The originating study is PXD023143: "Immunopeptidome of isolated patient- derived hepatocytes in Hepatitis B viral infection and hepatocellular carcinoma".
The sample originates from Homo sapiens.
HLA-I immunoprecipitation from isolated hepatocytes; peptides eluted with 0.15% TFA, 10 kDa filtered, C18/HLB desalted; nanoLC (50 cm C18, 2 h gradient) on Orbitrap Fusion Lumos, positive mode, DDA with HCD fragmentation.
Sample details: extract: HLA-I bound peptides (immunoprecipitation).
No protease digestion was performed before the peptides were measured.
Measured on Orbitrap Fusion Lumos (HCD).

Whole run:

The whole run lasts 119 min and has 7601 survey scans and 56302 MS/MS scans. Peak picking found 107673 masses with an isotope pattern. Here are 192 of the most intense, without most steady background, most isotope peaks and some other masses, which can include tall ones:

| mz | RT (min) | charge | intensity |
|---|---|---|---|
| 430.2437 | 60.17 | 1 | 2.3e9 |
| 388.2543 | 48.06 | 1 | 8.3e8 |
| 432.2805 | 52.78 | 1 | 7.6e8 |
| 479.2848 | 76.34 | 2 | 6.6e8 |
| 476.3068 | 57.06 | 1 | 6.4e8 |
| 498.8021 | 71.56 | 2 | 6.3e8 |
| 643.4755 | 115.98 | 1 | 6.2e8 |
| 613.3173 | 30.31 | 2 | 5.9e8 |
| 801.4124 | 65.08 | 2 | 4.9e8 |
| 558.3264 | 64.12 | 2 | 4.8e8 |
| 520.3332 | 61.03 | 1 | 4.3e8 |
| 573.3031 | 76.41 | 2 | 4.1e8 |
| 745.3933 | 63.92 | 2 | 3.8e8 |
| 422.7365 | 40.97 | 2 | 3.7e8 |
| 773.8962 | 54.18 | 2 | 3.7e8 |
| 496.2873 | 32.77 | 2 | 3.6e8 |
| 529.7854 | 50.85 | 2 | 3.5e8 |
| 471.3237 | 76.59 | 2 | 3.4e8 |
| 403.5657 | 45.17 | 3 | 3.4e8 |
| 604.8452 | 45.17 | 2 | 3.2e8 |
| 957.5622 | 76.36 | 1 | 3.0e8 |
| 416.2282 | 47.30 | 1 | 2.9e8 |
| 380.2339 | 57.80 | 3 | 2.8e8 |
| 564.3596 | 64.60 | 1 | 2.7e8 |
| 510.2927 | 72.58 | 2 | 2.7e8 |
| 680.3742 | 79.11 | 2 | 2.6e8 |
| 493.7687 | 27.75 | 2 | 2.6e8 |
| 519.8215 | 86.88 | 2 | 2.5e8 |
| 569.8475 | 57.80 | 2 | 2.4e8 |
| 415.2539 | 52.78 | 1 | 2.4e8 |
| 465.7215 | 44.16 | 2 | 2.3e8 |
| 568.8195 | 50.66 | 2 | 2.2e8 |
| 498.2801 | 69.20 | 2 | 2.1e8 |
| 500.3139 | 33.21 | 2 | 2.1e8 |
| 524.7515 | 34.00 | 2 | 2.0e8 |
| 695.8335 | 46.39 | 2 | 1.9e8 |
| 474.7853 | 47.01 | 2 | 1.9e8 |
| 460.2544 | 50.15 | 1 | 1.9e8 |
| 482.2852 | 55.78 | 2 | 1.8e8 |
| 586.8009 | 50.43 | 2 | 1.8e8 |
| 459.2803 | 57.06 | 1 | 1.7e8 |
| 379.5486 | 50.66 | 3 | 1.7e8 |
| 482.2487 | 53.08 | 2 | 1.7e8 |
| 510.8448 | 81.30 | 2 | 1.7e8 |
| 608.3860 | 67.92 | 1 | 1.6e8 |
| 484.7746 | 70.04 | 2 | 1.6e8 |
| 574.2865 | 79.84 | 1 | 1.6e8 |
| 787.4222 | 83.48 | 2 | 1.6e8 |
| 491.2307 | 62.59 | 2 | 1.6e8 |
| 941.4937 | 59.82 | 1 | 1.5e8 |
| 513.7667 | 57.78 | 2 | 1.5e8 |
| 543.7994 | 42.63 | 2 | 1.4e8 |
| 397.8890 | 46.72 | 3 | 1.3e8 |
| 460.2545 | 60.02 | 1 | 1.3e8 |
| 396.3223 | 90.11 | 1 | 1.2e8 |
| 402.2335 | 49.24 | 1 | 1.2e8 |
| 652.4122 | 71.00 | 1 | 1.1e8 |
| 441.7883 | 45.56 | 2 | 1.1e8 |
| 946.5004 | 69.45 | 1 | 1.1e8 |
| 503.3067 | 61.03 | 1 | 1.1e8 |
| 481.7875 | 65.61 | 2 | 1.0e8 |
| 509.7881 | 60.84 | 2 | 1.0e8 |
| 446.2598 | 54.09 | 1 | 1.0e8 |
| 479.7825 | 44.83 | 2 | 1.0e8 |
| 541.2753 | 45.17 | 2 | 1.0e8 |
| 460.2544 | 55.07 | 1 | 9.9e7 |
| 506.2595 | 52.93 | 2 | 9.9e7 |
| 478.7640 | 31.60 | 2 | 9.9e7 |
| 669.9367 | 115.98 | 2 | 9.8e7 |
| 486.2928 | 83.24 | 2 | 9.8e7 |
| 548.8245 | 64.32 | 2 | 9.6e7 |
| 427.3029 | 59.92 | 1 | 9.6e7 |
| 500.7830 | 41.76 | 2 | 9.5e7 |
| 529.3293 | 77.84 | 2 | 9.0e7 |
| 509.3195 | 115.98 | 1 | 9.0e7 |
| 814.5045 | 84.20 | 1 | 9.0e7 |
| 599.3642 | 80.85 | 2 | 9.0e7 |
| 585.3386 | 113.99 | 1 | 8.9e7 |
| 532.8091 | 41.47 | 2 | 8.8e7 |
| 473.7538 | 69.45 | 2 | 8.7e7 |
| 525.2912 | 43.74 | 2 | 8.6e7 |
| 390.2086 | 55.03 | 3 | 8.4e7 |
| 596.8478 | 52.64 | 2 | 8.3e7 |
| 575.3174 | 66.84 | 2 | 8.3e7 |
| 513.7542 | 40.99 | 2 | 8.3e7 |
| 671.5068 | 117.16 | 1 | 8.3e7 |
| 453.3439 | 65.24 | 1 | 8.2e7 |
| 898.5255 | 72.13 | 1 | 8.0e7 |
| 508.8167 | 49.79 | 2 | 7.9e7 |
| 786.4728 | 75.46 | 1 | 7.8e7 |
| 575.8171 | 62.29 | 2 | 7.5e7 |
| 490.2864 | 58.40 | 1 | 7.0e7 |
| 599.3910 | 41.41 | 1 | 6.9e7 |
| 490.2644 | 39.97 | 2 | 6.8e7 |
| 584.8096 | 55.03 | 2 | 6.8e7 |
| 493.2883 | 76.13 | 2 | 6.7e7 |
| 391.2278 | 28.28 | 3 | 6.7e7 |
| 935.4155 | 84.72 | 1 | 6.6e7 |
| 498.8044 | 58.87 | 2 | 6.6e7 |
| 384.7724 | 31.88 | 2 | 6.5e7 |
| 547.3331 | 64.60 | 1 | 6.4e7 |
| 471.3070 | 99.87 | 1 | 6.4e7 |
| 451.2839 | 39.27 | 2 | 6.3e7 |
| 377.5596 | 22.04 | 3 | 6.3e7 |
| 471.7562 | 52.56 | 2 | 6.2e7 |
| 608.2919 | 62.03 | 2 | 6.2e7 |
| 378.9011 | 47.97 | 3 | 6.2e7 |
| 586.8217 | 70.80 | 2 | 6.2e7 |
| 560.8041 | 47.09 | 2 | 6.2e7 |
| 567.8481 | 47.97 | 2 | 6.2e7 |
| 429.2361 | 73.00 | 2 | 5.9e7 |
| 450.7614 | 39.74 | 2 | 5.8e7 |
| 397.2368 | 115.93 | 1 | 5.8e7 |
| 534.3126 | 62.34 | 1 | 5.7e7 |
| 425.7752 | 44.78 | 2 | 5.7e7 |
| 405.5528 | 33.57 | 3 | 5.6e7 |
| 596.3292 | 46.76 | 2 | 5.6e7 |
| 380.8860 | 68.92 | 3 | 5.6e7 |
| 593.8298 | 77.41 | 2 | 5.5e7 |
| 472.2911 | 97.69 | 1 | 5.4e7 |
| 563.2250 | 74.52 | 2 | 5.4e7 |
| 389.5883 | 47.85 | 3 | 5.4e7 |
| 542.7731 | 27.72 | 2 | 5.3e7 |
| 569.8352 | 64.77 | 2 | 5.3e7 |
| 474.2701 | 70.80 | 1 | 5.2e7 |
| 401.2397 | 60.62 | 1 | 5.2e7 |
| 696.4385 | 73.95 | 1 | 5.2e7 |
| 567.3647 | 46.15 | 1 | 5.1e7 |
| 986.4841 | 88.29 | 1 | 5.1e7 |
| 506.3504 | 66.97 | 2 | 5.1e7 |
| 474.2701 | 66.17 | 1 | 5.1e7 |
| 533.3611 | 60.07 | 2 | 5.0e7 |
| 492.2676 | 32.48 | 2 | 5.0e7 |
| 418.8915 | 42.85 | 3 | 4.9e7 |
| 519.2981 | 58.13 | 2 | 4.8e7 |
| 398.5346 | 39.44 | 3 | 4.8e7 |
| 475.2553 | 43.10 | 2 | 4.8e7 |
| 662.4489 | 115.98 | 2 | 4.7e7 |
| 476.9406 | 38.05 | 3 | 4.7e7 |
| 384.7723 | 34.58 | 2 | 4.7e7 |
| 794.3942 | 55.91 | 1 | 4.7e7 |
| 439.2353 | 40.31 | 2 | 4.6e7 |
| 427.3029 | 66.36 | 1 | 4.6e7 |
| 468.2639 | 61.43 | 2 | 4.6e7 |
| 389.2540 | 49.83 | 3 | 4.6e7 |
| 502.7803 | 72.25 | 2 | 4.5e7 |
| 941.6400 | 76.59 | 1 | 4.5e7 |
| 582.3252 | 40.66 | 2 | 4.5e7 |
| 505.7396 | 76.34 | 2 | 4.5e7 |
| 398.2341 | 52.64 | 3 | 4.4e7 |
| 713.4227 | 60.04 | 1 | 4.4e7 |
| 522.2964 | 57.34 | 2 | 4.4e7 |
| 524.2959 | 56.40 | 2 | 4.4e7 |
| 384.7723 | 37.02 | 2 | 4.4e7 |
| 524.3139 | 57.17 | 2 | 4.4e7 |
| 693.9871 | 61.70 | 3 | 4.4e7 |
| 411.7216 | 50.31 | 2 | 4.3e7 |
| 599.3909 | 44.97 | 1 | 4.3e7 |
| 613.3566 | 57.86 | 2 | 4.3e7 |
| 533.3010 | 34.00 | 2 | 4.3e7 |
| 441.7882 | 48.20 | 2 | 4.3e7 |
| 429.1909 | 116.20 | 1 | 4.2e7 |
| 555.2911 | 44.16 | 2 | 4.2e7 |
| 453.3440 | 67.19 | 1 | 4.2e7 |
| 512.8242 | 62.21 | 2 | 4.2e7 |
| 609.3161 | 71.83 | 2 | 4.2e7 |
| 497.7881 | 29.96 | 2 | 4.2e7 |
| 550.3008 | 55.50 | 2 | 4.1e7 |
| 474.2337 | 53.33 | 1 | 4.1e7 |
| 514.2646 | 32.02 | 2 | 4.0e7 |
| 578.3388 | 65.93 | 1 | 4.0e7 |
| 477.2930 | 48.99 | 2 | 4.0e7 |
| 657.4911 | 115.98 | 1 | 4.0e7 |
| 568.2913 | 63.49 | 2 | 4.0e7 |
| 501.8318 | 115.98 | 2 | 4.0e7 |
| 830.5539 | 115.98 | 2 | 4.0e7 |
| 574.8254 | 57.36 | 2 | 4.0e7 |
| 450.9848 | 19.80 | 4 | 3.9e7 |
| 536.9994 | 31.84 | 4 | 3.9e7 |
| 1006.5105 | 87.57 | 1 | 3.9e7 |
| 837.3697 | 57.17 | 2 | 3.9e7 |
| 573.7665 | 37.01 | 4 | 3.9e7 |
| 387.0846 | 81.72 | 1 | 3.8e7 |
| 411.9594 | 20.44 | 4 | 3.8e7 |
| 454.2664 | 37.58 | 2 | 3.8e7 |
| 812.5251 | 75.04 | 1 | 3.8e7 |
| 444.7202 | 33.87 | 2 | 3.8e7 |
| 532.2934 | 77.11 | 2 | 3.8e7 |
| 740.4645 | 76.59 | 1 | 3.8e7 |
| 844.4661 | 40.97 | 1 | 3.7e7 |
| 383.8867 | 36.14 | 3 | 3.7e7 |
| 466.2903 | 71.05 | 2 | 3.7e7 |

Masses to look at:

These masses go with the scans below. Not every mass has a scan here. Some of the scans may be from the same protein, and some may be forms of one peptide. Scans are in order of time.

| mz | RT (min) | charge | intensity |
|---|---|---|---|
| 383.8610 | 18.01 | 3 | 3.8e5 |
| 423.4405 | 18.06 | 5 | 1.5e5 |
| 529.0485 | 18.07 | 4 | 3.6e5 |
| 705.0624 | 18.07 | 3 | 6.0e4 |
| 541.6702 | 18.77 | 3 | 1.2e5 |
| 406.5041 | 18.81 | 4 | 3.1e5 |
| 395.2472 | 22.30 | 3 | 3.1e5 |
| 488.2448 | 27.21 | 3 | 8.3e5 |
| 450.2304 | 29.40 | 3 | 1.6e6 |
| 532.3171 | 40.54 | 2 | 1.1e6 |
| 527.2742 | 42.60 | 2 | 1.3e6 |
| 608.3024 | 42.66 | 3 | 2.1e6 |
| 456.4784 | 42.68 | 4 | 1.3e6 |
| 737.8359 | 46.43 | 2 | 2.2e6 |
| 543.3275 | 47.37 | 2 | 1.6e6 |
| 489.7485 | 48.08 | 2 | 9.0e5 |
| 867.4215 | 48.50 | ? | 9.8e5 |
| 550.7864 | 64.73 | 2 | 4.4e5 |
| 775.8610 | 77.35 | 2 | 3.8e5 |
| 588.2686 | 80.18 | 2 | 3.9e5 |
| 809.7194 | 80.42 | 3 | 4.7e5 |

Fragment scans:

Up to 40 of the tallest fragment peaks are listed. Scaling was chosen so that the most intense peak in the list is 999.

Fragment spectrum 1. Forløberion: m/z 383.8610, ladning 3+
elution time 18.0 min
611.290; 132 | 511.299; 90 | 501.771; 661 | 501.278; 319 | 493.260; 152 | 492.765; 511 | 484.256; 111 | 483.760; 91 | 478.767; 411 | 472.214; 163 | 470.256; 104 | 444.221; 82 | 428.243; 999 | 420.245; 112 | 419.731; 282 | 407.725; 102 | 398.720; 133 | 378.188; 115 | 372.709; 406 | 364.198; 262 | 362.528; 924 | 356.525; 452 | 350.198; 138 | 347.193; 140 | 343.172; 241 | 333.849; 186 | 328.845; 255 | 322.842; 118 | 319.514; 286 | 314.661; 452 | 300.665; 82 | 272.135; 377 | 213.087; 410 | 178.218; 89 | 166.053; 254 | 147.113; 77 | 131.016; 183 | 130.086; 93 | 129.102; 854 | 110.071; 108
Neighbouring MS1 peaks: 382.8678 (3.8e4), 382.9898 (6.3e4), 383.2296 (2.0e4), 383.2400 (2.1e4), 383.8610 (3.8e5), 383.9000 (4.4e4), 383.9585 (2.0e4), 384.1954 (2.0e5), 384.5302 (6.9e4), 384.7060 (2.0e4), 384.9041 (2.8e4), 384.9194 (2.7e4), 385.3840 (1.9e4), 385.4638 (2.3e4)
Ranked matches: {"RDAERVKEM(+15.99)": "99%"}
Peaks accounted for:
428.243 → b7²⁺
362.528 → parent-CH4SO³⁺
492.765 → b8²⁺
314.661 → b5²⁺
272.135 → b2
419.731 → b7-NH3²⁺
364.198 → b6²⁺
166.053 → y1
343.172 → b3
472.214 → b4
611.290 → b5-NH3
378.188 → parent-NH3³⁺
484.256 → b8-NH3²⁺
483.760 → b8-H2O²⁺
444.221 → a4

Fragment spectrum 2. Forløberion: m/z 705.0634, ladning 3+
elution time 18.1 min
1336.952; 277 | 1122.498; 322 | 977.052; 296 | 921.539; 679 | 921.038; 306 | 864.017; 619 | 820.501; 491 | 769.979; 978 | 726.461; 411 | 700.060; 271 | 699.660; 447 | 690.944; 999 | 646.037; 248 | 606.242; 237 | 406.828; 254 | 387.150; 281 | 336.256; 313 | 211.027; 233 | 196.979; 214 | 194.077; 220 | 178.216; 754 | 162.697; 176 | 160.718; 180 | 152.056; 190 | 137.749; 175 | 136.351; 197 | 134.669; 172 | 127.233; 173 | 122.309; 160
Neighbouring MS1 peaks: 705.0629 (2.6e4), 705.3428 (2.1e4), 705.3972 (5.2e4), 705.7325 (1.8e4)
Ranked matches: {"(+42.01)-TENSTSAPAAKPKRAKASKK": "90%"}
Peaks accounted for:
690.944 → y13²⁺
769.979 → y15²⁺
864.017 → y17²⁺
820.501 → y16²⁺
726.461 → y14²⁺
921.038 → y18²⁺
977.052 → y19-NH3²⁺
387.150 → b3

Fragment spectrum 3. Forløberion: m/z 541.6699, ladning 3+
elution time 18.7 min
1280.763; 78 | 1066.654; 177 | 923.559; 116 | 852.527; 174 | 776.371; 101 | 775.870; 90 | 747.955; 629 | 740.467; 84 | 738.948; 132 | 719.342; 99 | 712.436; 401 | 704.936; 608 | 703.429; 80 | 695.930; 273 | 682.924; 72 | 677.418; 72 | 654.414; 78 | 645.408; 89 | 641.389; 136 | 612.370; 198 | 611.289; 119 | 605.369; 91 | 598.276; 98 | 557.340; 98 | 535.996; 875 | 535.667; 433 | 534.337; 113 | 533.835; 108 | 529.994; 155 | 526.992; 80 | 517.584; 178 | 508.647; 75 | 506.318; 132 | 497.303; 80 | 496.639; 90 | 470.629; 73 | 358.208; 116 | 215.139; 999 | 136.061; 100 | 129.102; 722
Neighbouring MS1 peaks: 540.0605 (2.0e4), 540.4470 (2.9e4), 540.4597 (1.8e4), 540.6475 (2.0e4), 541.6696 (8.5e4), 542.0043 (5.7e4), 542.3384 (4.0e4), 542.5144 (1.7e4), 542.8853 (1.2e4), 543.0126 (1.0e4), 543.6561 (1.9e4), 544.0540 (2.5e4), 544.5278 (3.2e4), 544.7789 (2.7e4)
Ranked matches: {"KAASKAPTKKPKATPV": "99%"}
Peaks accounted for:
215.139 → y2
535.996 → parent-NH3³⁺
747.955 → y15²⁺
704.936 → b14²⁺
535.667 → parent-H2O³⁺
712.436 → y14²⁺
695.930 → b14-H2O²⁺
612.370 → y6
1066.654 → y10
506.318 → b10²⁺
738.948 → y15-H2O²⁺
358.208 → b4
534.337 → y10²⁺ isotope
533.835 → y10²⁺
557.340 → b6
645.408 → b13-H2O²⁺
740.467 → y7
497.303 → y5-H2O
703.429 → y14-H2O²⁺
654.414 → b13²⁺

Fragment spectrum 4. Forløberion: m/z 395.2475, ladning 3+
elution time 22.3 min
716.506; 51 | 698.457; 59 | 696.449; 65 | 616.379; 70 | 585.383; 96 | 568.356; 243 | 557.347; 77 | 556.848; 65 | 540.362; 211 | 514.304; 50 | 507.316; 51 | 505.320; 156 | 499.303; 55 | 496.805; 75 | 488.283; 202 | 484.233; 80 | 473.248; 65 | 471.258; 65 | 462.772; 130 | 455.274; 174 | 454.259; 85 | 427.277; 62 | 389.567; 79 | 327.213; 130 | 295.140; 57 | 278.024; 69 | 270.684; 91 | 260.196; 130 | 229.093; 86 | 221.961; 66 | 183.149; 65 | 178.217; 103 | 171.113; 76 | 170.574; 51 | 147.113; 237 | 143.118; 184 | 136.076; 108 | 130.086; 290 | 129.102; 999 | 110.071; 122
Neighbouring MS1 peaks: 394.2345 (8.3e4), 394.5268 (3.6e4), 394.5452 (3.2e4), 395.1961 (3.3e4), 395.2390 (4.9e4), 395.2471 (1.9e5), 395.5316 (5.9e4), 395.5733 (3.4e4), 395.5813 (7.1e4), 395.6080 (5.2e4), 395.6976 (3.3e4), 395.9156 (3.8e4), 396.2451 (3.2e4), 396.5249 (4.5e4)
Ranked matches: {"AVRQLKNNLK": "99%"}
Peaks accounted for:
129.102 → y1-H2O
130.086 → y1-NH3
568.356 → b5
147.113 → y1
540.362 → a5
488.283 → y4
143.118 → a2
455.274 → b4
327.213 → b3
462.772 → b8²⁺
260.196 → y2
229.093 → internal NN
454.259 → b8-NH3²⁺
557.347 → y9²⁺ isotope
171.113 → b2
616.379 → y5
471.258 → y4-NH3
556.848 → y9²⁺
696.449 → b6
427.277 → a4
507.316 → y8²⁺

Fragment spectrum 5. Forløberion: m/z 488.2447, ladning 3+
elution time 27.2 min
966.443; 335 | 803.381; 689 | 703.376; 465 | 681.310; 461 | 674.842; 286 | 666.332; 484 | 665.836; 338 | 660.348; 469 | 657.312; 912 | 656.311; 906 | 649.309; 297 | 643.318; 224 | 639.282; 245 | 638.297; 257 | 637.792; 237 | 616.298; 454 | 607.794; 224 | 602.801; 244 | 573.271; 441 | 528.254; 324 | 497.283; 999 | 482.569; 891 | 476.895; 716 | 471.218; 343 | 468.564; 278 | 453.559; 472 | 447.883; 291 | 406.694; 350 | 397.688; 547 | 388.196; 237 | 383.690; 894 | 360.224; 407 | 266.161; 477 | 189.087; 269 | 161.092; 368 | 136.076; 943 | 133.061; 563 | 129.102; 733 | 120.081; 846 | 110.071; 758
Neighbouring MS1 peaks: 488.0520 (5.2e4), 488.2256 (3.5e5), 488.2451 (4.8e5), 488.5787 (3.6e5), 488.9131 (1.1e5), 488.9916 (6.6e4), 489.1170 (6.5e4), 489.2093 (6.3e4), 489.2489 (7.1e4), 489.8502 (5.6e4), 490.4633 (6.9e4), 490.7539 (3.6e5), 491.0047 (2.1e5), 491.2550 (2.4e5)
Ranked matches: {"NQREQFYHKVN": "99%"}
Peaks accounted for:
497.283 → y4
136.076 → imm Y
656.311 → b5
482.569 → parent-NH3³⁺
120.081 → imm F
110.071 → imm H
803.381 → b6
133.061 → y1
666.332 → y10-NH3²⁺
266.161 → internal HK
660.348 → y5
616.298 → b9²⁺
360.224 → y3
665.836 → b10²⁺
966.443 → b7
528.254 → b4
674.842 → y10²⁺
638.297 → b5-H2O
639.282 → b5-NH3
607.794 → b9-NH3²⁺
643.318 → y5-NH3

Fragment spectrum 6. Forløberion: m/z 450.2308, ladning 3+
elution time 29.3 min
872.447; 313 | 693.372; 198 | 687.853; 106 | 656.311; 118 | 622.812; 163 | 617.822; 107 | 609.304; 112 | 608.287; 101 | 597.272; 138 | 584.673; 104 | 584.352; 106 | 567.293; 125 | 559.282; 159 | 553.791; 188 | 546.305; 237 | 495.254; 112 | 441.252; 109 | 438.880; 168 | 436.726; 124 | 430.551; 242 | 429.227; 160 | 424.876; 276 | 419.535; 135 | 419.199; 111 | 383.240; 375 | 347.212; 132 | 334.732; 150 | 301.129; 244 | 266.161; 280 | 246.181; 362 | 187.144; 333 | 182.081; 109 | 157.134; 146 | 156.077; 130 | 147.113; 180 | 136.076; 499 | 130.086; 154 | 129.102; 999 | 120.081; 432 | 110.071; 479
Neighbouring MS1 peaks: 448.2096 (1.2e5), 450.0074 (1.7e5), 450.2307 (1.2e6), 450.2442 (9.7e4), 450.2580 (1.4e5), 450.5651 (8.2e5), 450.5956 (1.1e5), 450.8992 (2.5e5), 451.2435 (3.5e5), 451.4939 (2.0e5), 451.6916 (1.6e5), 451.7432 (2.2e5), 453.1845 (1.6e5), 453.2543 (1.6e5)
Relative to scan 5, this peptide measures about 114.04 Da lighter. The peaks in common include that scan's b5. Shifted by that mass, divided by the ion's charge: that scan's y3 to 246.181 (y2 here), y4 to 383.240 (y3 here), y5 to 546.305 (y4 here), y10²⁺ to 617.822 (y9²⁺ here).
Ranked matches: {"NQREQFYHKV": "99%"}
Peaks accounted for:
136.076 → imm Y
110.071 → imm H
120.081 → imm F
383.240 → y3
246.181 → y2
546.305 → y4
693.372 → y5
553.791 → y8²⁺
429.227 → internal YHK
656.311 → b5
609.304 → y9-NH3²⁺
617.822 → y9²⁺

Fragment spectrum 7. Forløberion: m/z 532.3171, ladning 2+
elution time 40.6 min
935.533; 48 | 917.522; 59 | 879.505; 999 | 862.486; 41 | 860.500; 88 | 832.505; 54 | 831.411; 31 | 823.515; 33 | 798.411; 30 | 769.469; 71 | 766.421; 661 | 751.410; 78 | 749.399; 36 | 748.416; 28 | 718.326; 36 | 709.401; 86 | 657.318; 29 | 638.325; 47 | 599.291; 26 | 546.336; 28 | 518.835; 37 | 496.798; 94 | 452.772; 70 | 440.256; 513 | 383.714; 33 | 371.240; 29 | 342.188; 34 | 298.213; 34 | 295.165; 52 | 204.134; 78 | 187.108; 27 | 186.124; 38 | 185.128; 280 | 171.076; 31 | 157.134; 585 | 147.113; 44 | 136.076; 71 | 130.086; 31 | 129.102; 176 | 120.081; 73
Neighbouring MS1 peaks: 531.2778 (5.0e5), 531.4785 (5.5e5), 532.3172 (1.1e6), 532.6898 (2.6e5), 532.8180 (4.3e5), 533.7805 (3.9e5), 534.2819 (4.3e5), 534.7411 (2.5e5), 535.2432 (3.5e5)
Ranked matches: {"AILGYRSVGK": "99%"}
Peaks accounted for:
879.505 → y8
766.421 → y7
157.134 → a2
440.256 → y8²⁺
185.128 → b2
129.102 → y1-H2O
496.798 → y9²⁺
860.500 → b8
709.401 → y6
204.134 → y2
136.076 → imm Y
917.522 → b9
832.505 → a8
147.113 → y1
862.486 → y8-NH3
186.124 → y2-H2O
749.399 → y7-NH3
298.213 → b3
383.714 → y7²⁺
130.086 → y1-NH3
546.336 → y5
748.416 → y7-H2O
187.108 → y2-NH3

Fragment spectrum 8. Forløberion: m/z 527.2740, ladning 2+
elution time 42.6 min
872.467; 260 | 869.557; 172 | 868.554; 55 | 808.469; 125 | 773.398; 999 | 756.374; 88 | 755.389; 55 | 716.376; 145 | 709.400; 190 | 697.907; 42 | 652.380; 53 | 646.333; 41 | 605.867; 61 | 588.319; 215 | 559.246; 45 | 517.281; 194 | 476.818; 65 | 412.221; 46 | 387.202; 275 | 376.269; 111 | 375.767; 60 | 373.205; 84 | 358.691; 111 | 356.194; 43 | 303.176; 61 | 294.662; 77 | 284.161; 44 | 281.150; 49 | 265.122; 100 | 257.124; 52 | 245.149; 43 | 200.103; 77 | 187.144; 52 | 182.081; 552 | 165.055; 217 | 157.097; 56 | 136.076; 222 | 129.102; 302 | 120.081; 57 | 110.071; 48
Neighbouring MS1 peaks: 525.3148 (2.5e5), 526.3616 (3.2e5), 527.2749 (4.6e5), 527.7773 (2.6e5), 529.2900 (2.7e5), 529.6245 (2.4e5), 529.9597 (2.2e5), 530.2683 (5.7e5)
Ranked matches: {"KM(+15.99)AGIAQGVY": "99%"}
Peaks accounted for:
773.398 → b8
182.081 → y1
129.102 → internal GV-CO
387.202 → b8²⁺
872.467 → b9
136.076 → imm Y
588.319 → b6
517.281 → b5
709.400 → b8-CH4SO
716.376 → b7
808.469 → b9-CH4SO
358.691 → b7²⁺
756.374 → b8-NH3
294.662 → b6²⁺
200.103 → internal AQ
157.097 → internal GV
755.389 → b8-H2O
652.380 → b7-CH4SO
257.124 → internal AQG
281.150 → y2
356.194 → internal AQGV

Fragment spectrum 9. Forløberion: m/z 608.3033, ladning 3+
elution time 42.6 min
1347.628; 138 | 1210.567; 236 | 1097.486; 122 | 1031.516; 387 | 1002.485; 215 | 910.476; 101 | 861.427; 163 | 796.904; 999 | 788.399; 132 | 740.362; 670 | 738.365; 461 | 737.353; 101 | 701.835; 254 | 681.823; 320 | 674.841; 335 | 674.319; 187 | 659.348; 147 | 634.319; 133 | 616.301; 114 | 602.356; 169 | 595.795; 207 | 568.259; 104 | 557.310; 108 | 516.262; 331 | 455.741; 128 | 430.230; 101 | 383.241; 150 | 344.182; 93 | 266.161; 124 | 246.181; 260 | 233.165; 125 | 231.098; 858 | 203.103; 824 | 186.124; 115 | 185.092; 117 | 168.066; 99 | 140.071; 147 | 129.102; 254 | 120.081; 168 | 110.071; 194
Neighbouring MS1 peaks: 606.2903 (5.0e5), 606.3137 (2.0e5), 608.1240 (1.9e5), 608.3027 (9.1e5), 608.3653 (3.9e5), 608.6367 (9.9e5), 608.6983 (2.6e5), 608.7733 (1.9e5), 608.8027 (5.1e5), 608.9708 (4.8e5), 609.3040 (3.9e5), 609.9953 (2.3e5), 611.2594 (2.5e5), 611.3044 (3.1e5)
Ranked matches: {"TEIMNQREQFYHKV": "99%"}
Peaks accounted for:
796.904 → y12²⁺
231.098 → b2
203.103 → a2
740.362 → y11²⁺
674.841 → y10²⁺
246.181 → y2
110.071 → imm H
120.081 → imm F
861.427 → y13²⁺
383.241 → y3
266.161 → internal HK
344.182 → b3

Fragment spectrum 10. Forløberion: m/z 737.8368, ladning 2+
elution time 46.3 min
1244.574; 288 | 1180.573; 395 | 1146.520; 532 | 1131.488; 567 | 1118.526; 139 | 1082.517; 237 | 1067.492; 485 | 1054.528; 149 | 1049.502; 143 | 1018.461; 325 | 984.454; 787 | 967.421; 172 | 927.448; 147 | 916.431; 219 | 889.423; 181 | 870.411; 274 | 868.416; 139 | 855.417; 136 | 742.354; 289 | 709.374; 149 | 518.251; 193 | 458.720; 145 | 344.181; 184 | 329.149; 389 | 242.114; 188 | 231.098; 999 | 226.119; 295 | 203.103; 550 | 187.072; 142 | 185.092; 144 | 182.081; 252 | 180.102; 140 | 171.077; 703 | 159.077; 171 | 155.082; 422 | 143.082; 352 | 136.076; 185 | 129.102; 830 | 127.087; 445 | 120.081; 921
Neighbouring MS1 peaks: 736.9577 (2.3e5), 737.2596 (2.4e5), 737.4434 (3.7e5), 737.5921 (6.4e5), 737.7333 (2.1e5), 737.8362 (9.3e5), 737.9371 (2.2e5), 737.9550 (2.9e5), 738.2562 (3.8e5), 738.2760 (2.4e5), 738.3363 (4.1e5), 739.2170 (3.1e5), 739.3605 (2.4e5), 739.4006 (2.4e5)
Ranked matches: {"TEIM(+15.99)NQREQFY": "99%"}
Peaks accounted for:
231.098 → b2
120.081 → imm F
984.454 → y7
1131.488 → y8
203.103 → a2
1146.520 → b9
1067.492 → y8-CH4SO
1180.573 → y9-CH4SO
329.149 → y2
1018.461 → b8
742.354 → y5
1244.574 → y9
870.411 → y6
182.081 → y1
1082.517 → b9-CH4SO
136.076 → imm Y
344.181 → b3
889.423 → b7
967.421 → y7-NH3
1118.526 → a9

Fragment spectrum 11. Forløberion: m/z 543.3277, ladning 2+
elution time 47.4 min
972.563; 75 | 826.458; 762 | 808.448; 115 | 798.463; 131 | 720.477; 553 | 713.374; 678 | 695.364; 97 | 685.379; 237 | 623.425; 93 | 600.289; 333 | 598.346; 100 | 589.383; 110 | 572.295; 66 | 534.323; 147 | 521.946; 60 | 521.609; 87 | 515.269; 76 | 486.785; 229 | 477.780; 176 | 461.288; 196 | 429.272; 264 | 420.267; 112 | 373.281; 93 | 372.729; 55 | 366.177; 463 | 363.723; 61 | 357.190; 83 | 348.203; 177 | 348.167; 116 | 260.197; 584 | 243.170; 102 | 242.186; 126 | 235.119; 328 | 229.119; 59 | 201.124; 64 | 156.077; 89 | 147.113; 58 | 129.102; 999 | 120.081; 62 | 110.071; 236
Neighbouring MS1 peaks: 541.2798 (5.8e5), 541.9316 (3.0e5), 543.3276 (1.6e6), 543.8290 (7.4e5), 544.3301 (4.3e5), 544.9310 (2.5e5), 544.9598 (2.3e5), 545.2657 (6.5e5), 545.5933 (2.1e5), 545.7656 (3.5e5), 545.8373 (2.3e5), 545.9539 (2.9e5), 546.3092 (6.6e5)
Ranked matches: {"LDHPHIIKL": "99%"}
Peaks accounted for:
826.458 → b7
713.374 → b6
260.197 → y2
720.477 → y6
366.177 → b3
600.289 → b5
235.119 → internal HP
429.272 → y7²⁺
685.379 → a6
110.071 → imm H
486.785 → y8²⁺
461.288 → internal PHII
348.203 → internal PHI
477.780 → b8²⁺
534.323 → parent-H2O²⁺
798.463 → a7
242.186 → y2-H2O
348.167 → b3-H2O
808.448 → b7-H2O
589.383 → internal PHIIK
243.170 → y2-NH3
695.364 → b6-H2O
373.281 → y3
623.425 → y5
357.190 → b6²⁺
972.563 → y8
572.295 → a5
201.124 → a2
229.119 → b2

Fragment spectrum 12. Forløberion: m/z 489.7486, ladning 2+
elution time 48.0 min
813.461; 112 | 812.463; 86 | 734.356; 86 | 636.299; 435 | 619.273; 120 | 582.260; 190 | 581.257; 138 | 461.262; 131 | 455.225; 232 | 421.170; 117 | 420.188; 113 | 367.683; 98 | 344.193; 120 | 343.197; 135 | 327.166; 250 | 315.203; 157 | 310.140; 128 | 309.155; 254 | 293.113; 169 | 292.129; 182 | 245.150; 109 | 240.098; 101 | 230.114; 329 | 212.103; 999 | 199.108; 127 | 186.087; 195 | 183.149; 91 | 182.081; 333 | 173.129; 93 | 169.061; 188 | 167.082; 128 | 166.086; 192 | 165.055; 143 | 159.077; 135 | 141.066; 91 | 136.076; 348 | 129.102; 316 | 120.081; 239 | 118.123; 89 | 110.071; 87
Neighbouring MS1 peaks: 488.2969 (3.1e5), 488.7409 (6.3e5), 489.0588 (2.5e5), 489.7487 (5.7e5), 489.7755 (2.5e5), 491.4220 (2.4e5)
Ranked matches: {"ASALPTQQY": "99%"}
Peaks accounted for:
212.103 → b3-H2O
636.299 → y5
136.076 → imm Y
182.081 → y1
230.114 → b3
309.155 → internal PTQ-H2O
327.166 → internal PTQ
455.225 → internal PTQQ
292.129 → y2-H2O
293.113 → y2-NH3
315.203 → a4
159.077 → b2
343.197 → b4
310.140 → y2
199.108 → internal PT
619.273 → y5-NH3
421.170 → y3-NH3
420.188 → y3-H2O
141.066 → b2-H2O

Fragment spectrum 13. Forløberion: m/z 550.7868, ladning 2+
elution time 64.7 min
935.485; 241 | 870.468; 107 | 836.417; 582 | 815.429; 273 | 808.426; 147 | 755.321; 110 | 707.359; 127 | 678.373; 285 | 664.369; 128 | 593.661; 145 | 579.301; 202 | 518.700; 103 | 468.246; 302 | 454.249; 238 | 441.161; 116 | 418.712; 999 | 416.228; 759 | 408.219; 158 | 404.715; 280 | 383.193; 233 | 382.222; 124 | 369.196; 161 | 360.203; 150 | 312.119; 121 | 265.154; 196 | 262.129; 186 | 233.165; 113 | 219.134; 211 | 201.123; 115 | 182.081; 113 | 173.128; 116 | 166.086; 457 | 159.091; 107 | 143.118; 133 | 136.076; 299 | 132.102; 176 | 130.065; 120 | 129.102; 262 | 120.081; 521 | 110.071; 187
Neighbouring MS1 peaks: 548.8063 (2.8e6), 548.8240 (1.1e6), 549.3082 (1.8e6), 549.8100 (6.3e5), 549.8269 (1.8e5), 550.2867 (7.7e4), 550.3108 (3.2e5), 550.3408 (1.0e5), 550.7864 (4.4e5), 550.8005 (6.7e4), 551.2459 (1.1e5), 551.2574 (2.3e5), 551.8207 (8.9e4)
Ranked matches: {"GDLHRWAVF": "99%"}
Peaks accounted for:
418.712 → b7²⁺
836.417 → b7
120.081 → imm F
166.086 → y1
468.246 → b8²⁺
678.373 → y5
815.429 → y6
935.485 → b8
383.193 → b6²⁺
579.301 → b5
265.154 → y2
110.071 → imm H
408.219 → y6²⁺
808.426 → a7
159.091 → imm W

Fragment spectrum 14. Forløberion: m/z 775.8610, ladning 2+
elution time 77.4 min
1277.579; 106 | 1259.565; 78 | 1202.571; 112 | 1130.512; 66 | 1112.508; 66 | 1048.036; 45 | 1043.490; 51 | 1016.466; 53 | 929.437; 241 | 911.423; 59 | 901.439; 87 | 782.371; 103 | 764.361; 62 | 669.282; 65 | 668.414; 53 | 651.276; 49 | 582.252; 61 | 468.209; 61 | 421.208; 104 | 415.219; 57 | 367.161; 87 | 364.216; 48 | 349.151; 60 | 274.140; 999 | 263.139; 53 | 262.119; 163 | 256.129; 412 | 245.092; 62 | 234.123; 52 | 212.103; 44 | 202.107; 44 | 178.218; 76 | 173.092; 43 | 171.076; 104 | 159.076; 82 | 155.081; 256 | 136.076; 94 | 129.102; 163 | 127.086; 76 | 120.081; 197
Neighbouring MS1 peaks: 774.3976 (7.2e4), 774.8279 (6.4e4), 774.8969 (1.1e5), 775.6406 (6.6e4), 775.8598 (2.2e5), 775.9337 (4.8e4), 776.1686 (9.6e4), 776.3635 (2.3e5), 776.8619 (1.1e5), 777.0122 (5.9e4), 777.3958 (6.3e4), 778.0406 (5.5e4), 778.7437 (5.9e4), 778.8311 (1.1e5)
Ranked matches: {"NFSPPGDTNSLFPGT": "90%"}
Peaks accounted for:
274.140 → y3
256.129 → y3-H2O
155.081 → internal PG
120.081 → imm F
262.119 → b2
1202.571 → y12
1277.579 → b12
421.208 → y4
367.161 → internal PPGD
159.076 → y2-H2O
1259.565 → b12-H2O
127.086 → internal PG-CO
1112.508 → b11-H2O
1130.512 → b11
245.092 → b2-NH3
582.252 → internal PPGDTN
468.209 → internal PPGDT
349.151 → b3
234.123 → a2

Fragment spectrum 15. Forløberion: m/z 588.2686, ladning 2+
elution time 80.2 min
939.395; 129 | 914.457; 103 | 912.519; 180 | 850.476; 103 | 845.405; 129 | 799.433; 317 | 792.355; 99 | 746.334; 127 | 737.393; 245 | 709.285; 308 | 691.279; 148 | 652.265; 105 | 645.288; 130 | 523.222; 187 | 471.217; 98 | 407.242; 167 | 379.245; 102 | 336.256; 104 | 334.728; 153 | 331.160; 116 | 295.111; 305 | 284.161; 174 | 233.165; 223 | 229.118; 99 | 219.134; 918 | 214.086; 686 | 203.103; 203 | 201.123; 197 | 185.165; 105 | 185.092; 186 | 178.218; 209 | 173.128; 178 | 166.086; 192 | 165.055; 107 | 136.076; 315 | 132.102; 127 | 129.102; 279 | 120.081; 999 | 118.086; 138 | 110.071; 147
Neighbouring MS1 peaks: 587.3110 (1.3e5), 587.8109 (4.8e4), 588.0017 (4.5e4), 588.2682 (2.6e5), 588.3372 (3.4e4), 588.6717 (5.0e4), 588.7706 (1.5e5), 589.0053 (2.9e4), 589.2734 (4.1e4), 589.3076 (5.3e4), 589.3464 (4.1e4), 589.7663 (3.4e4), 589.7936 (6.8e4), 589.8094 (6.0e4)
Ranked matches: {"FM(+15.99)LDEGFTTV": "99%"}
Peaks accounted for:
120.081 → imm F
219.134 → y2
709.285 → b6
295.111 → b2
201.123 → y2-H2O
523.222 → b4
691.279 → b6-H2O
118.086 → y1
645.288 → b6-CH4SO
939.395 → b8-H2O
652.265 → b5
792.355 → b7-CH4SO

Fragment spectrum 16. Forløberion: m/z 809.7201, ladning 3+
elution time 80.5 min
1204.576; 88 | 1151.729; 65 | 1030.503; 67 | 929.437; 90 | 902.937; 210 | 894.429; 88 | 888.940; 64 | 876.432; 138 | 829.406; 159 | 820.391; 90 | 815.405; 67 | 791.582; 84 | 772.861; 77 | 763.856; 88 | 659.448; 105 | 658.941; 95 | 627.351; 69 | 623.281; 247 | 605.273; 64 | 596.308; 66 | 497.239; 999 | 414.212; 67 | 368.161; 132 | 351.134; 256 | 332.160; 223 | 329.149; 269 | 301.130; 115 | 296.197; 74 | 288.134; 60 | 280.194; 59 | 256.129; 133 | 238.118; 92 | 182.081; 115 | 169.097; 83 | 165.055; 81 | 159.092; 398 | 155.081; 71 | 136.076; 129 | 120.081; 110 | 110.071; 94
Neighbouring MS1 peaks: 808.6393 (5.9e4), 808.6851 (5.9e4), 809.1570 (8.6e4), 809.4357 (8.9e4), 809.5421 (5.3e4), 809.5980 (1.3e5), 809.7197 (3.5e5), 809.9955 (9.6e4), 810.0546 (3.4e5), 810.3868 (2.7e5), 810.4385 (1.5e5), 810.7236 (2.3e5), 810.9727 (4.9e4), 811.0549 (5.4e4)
Ranked matches: {"YHKVNFSPPGDTNSLFPGTWY": "90%"}
Peaks accounted for:
159.092 → imm W
623.281 → y5
332.160 → internal FSP
902.937 → b16²⁺
829.406 → b15²⁺
876.432 → b7
256.129 → internal PGT
368.161 → y2
136.076 → imm Y
182.081 → y1
301.130 → b2
120.081 → imm F
110.071 → imm H
238.118 → internal PGT-H2O
820.391 → b15-H2O²⁺
763.856 → b14-H2O²⁺
894.429 → b16-NH3²⁺
772.861 → b14²⁺
155.081 → internal PG
1030.503 → b19²⁺
605.273 → y5-H2O
288.134 → internal TW

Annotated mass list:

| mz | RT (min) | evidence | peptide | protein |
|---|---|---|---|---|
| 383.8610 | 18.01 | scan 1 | RDAERVKEM(+15.99) | CDC5L |
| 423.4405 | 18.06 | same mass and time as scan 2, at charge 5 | (+42.01)-TENSTSAPAAKPKRAKASKK | H1-0 |
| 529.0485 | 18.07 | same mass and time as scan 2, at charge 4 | (+42.01)-TENSTSAPAAKPKRAKASKK | H1-0 |
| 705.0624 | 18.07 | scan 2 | (+42.01)-TENSTSAPAAKPKRAKASKK | H1-0 |
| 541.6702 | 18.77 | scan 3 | KAASKAPTKKPKATPV | H1-0 |
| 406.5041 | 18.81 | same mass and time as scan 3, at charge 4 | KAASKAPTKKPKATPV | H1-0 |
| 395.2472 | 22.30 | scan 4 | AVRQLKNNLK | LONP2 |
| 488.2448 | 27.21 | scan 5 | NQREQFYHKVN | HMGCS2 |
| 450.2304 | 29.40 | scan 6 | NQREQFYHKV | HMGCS2 |
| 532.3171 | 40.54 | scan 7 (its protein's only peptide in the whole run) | AILGYRSVGK | RHEB (rests on one peptide) |
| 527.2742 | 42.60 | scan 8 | KM(+15.99)AGIAQGVY | ACAD11 |
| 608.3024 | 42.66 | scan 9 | TEIMNQREQFYHKV | HMGCS2 |
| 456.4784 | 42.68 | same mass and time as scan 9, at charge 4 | TEIMNQREQFYHKV | HMGCS2 |
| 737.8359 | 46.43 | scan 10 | TEIM(+15.99)NQREQFY | HMGCS2 |
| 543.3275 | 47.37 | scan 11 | LDHPHIIKL | SIK2 |
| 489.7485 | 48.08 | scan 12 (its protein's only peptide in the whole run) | ASALPTQQY | AKT1S1 (rests on one peptide) |
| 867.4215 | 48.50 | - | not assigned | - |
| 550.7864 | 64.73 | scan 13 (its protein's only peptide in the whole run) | GDLHRWAVF | RTKN (rests on one peptide) |
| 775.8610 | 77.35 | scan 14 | NFSPPGDTNSLFPGT | HMGCS2 |
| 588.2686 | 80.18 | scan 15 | FM(+15.99)LDEGFTTV | OASL |
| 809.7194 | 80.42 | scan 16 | YHKVNFSPPGDTNSLFPGTWY | HMGCS2 |

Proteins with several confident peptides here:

- Scans 2 and 3: 2 peptides of Histone H1.0 (H1-0, P07305). These scans cover residues 2-21 and 128-143 of its 194 residues.
- Scans 5, 6, 9, 10, 14 and 16: 6 peptides of Hydroxymethylglutaryl-CoA synthase, mitochondrial (HMGCS2, P54868). These scans cover residues 461-491 of its 508 residues.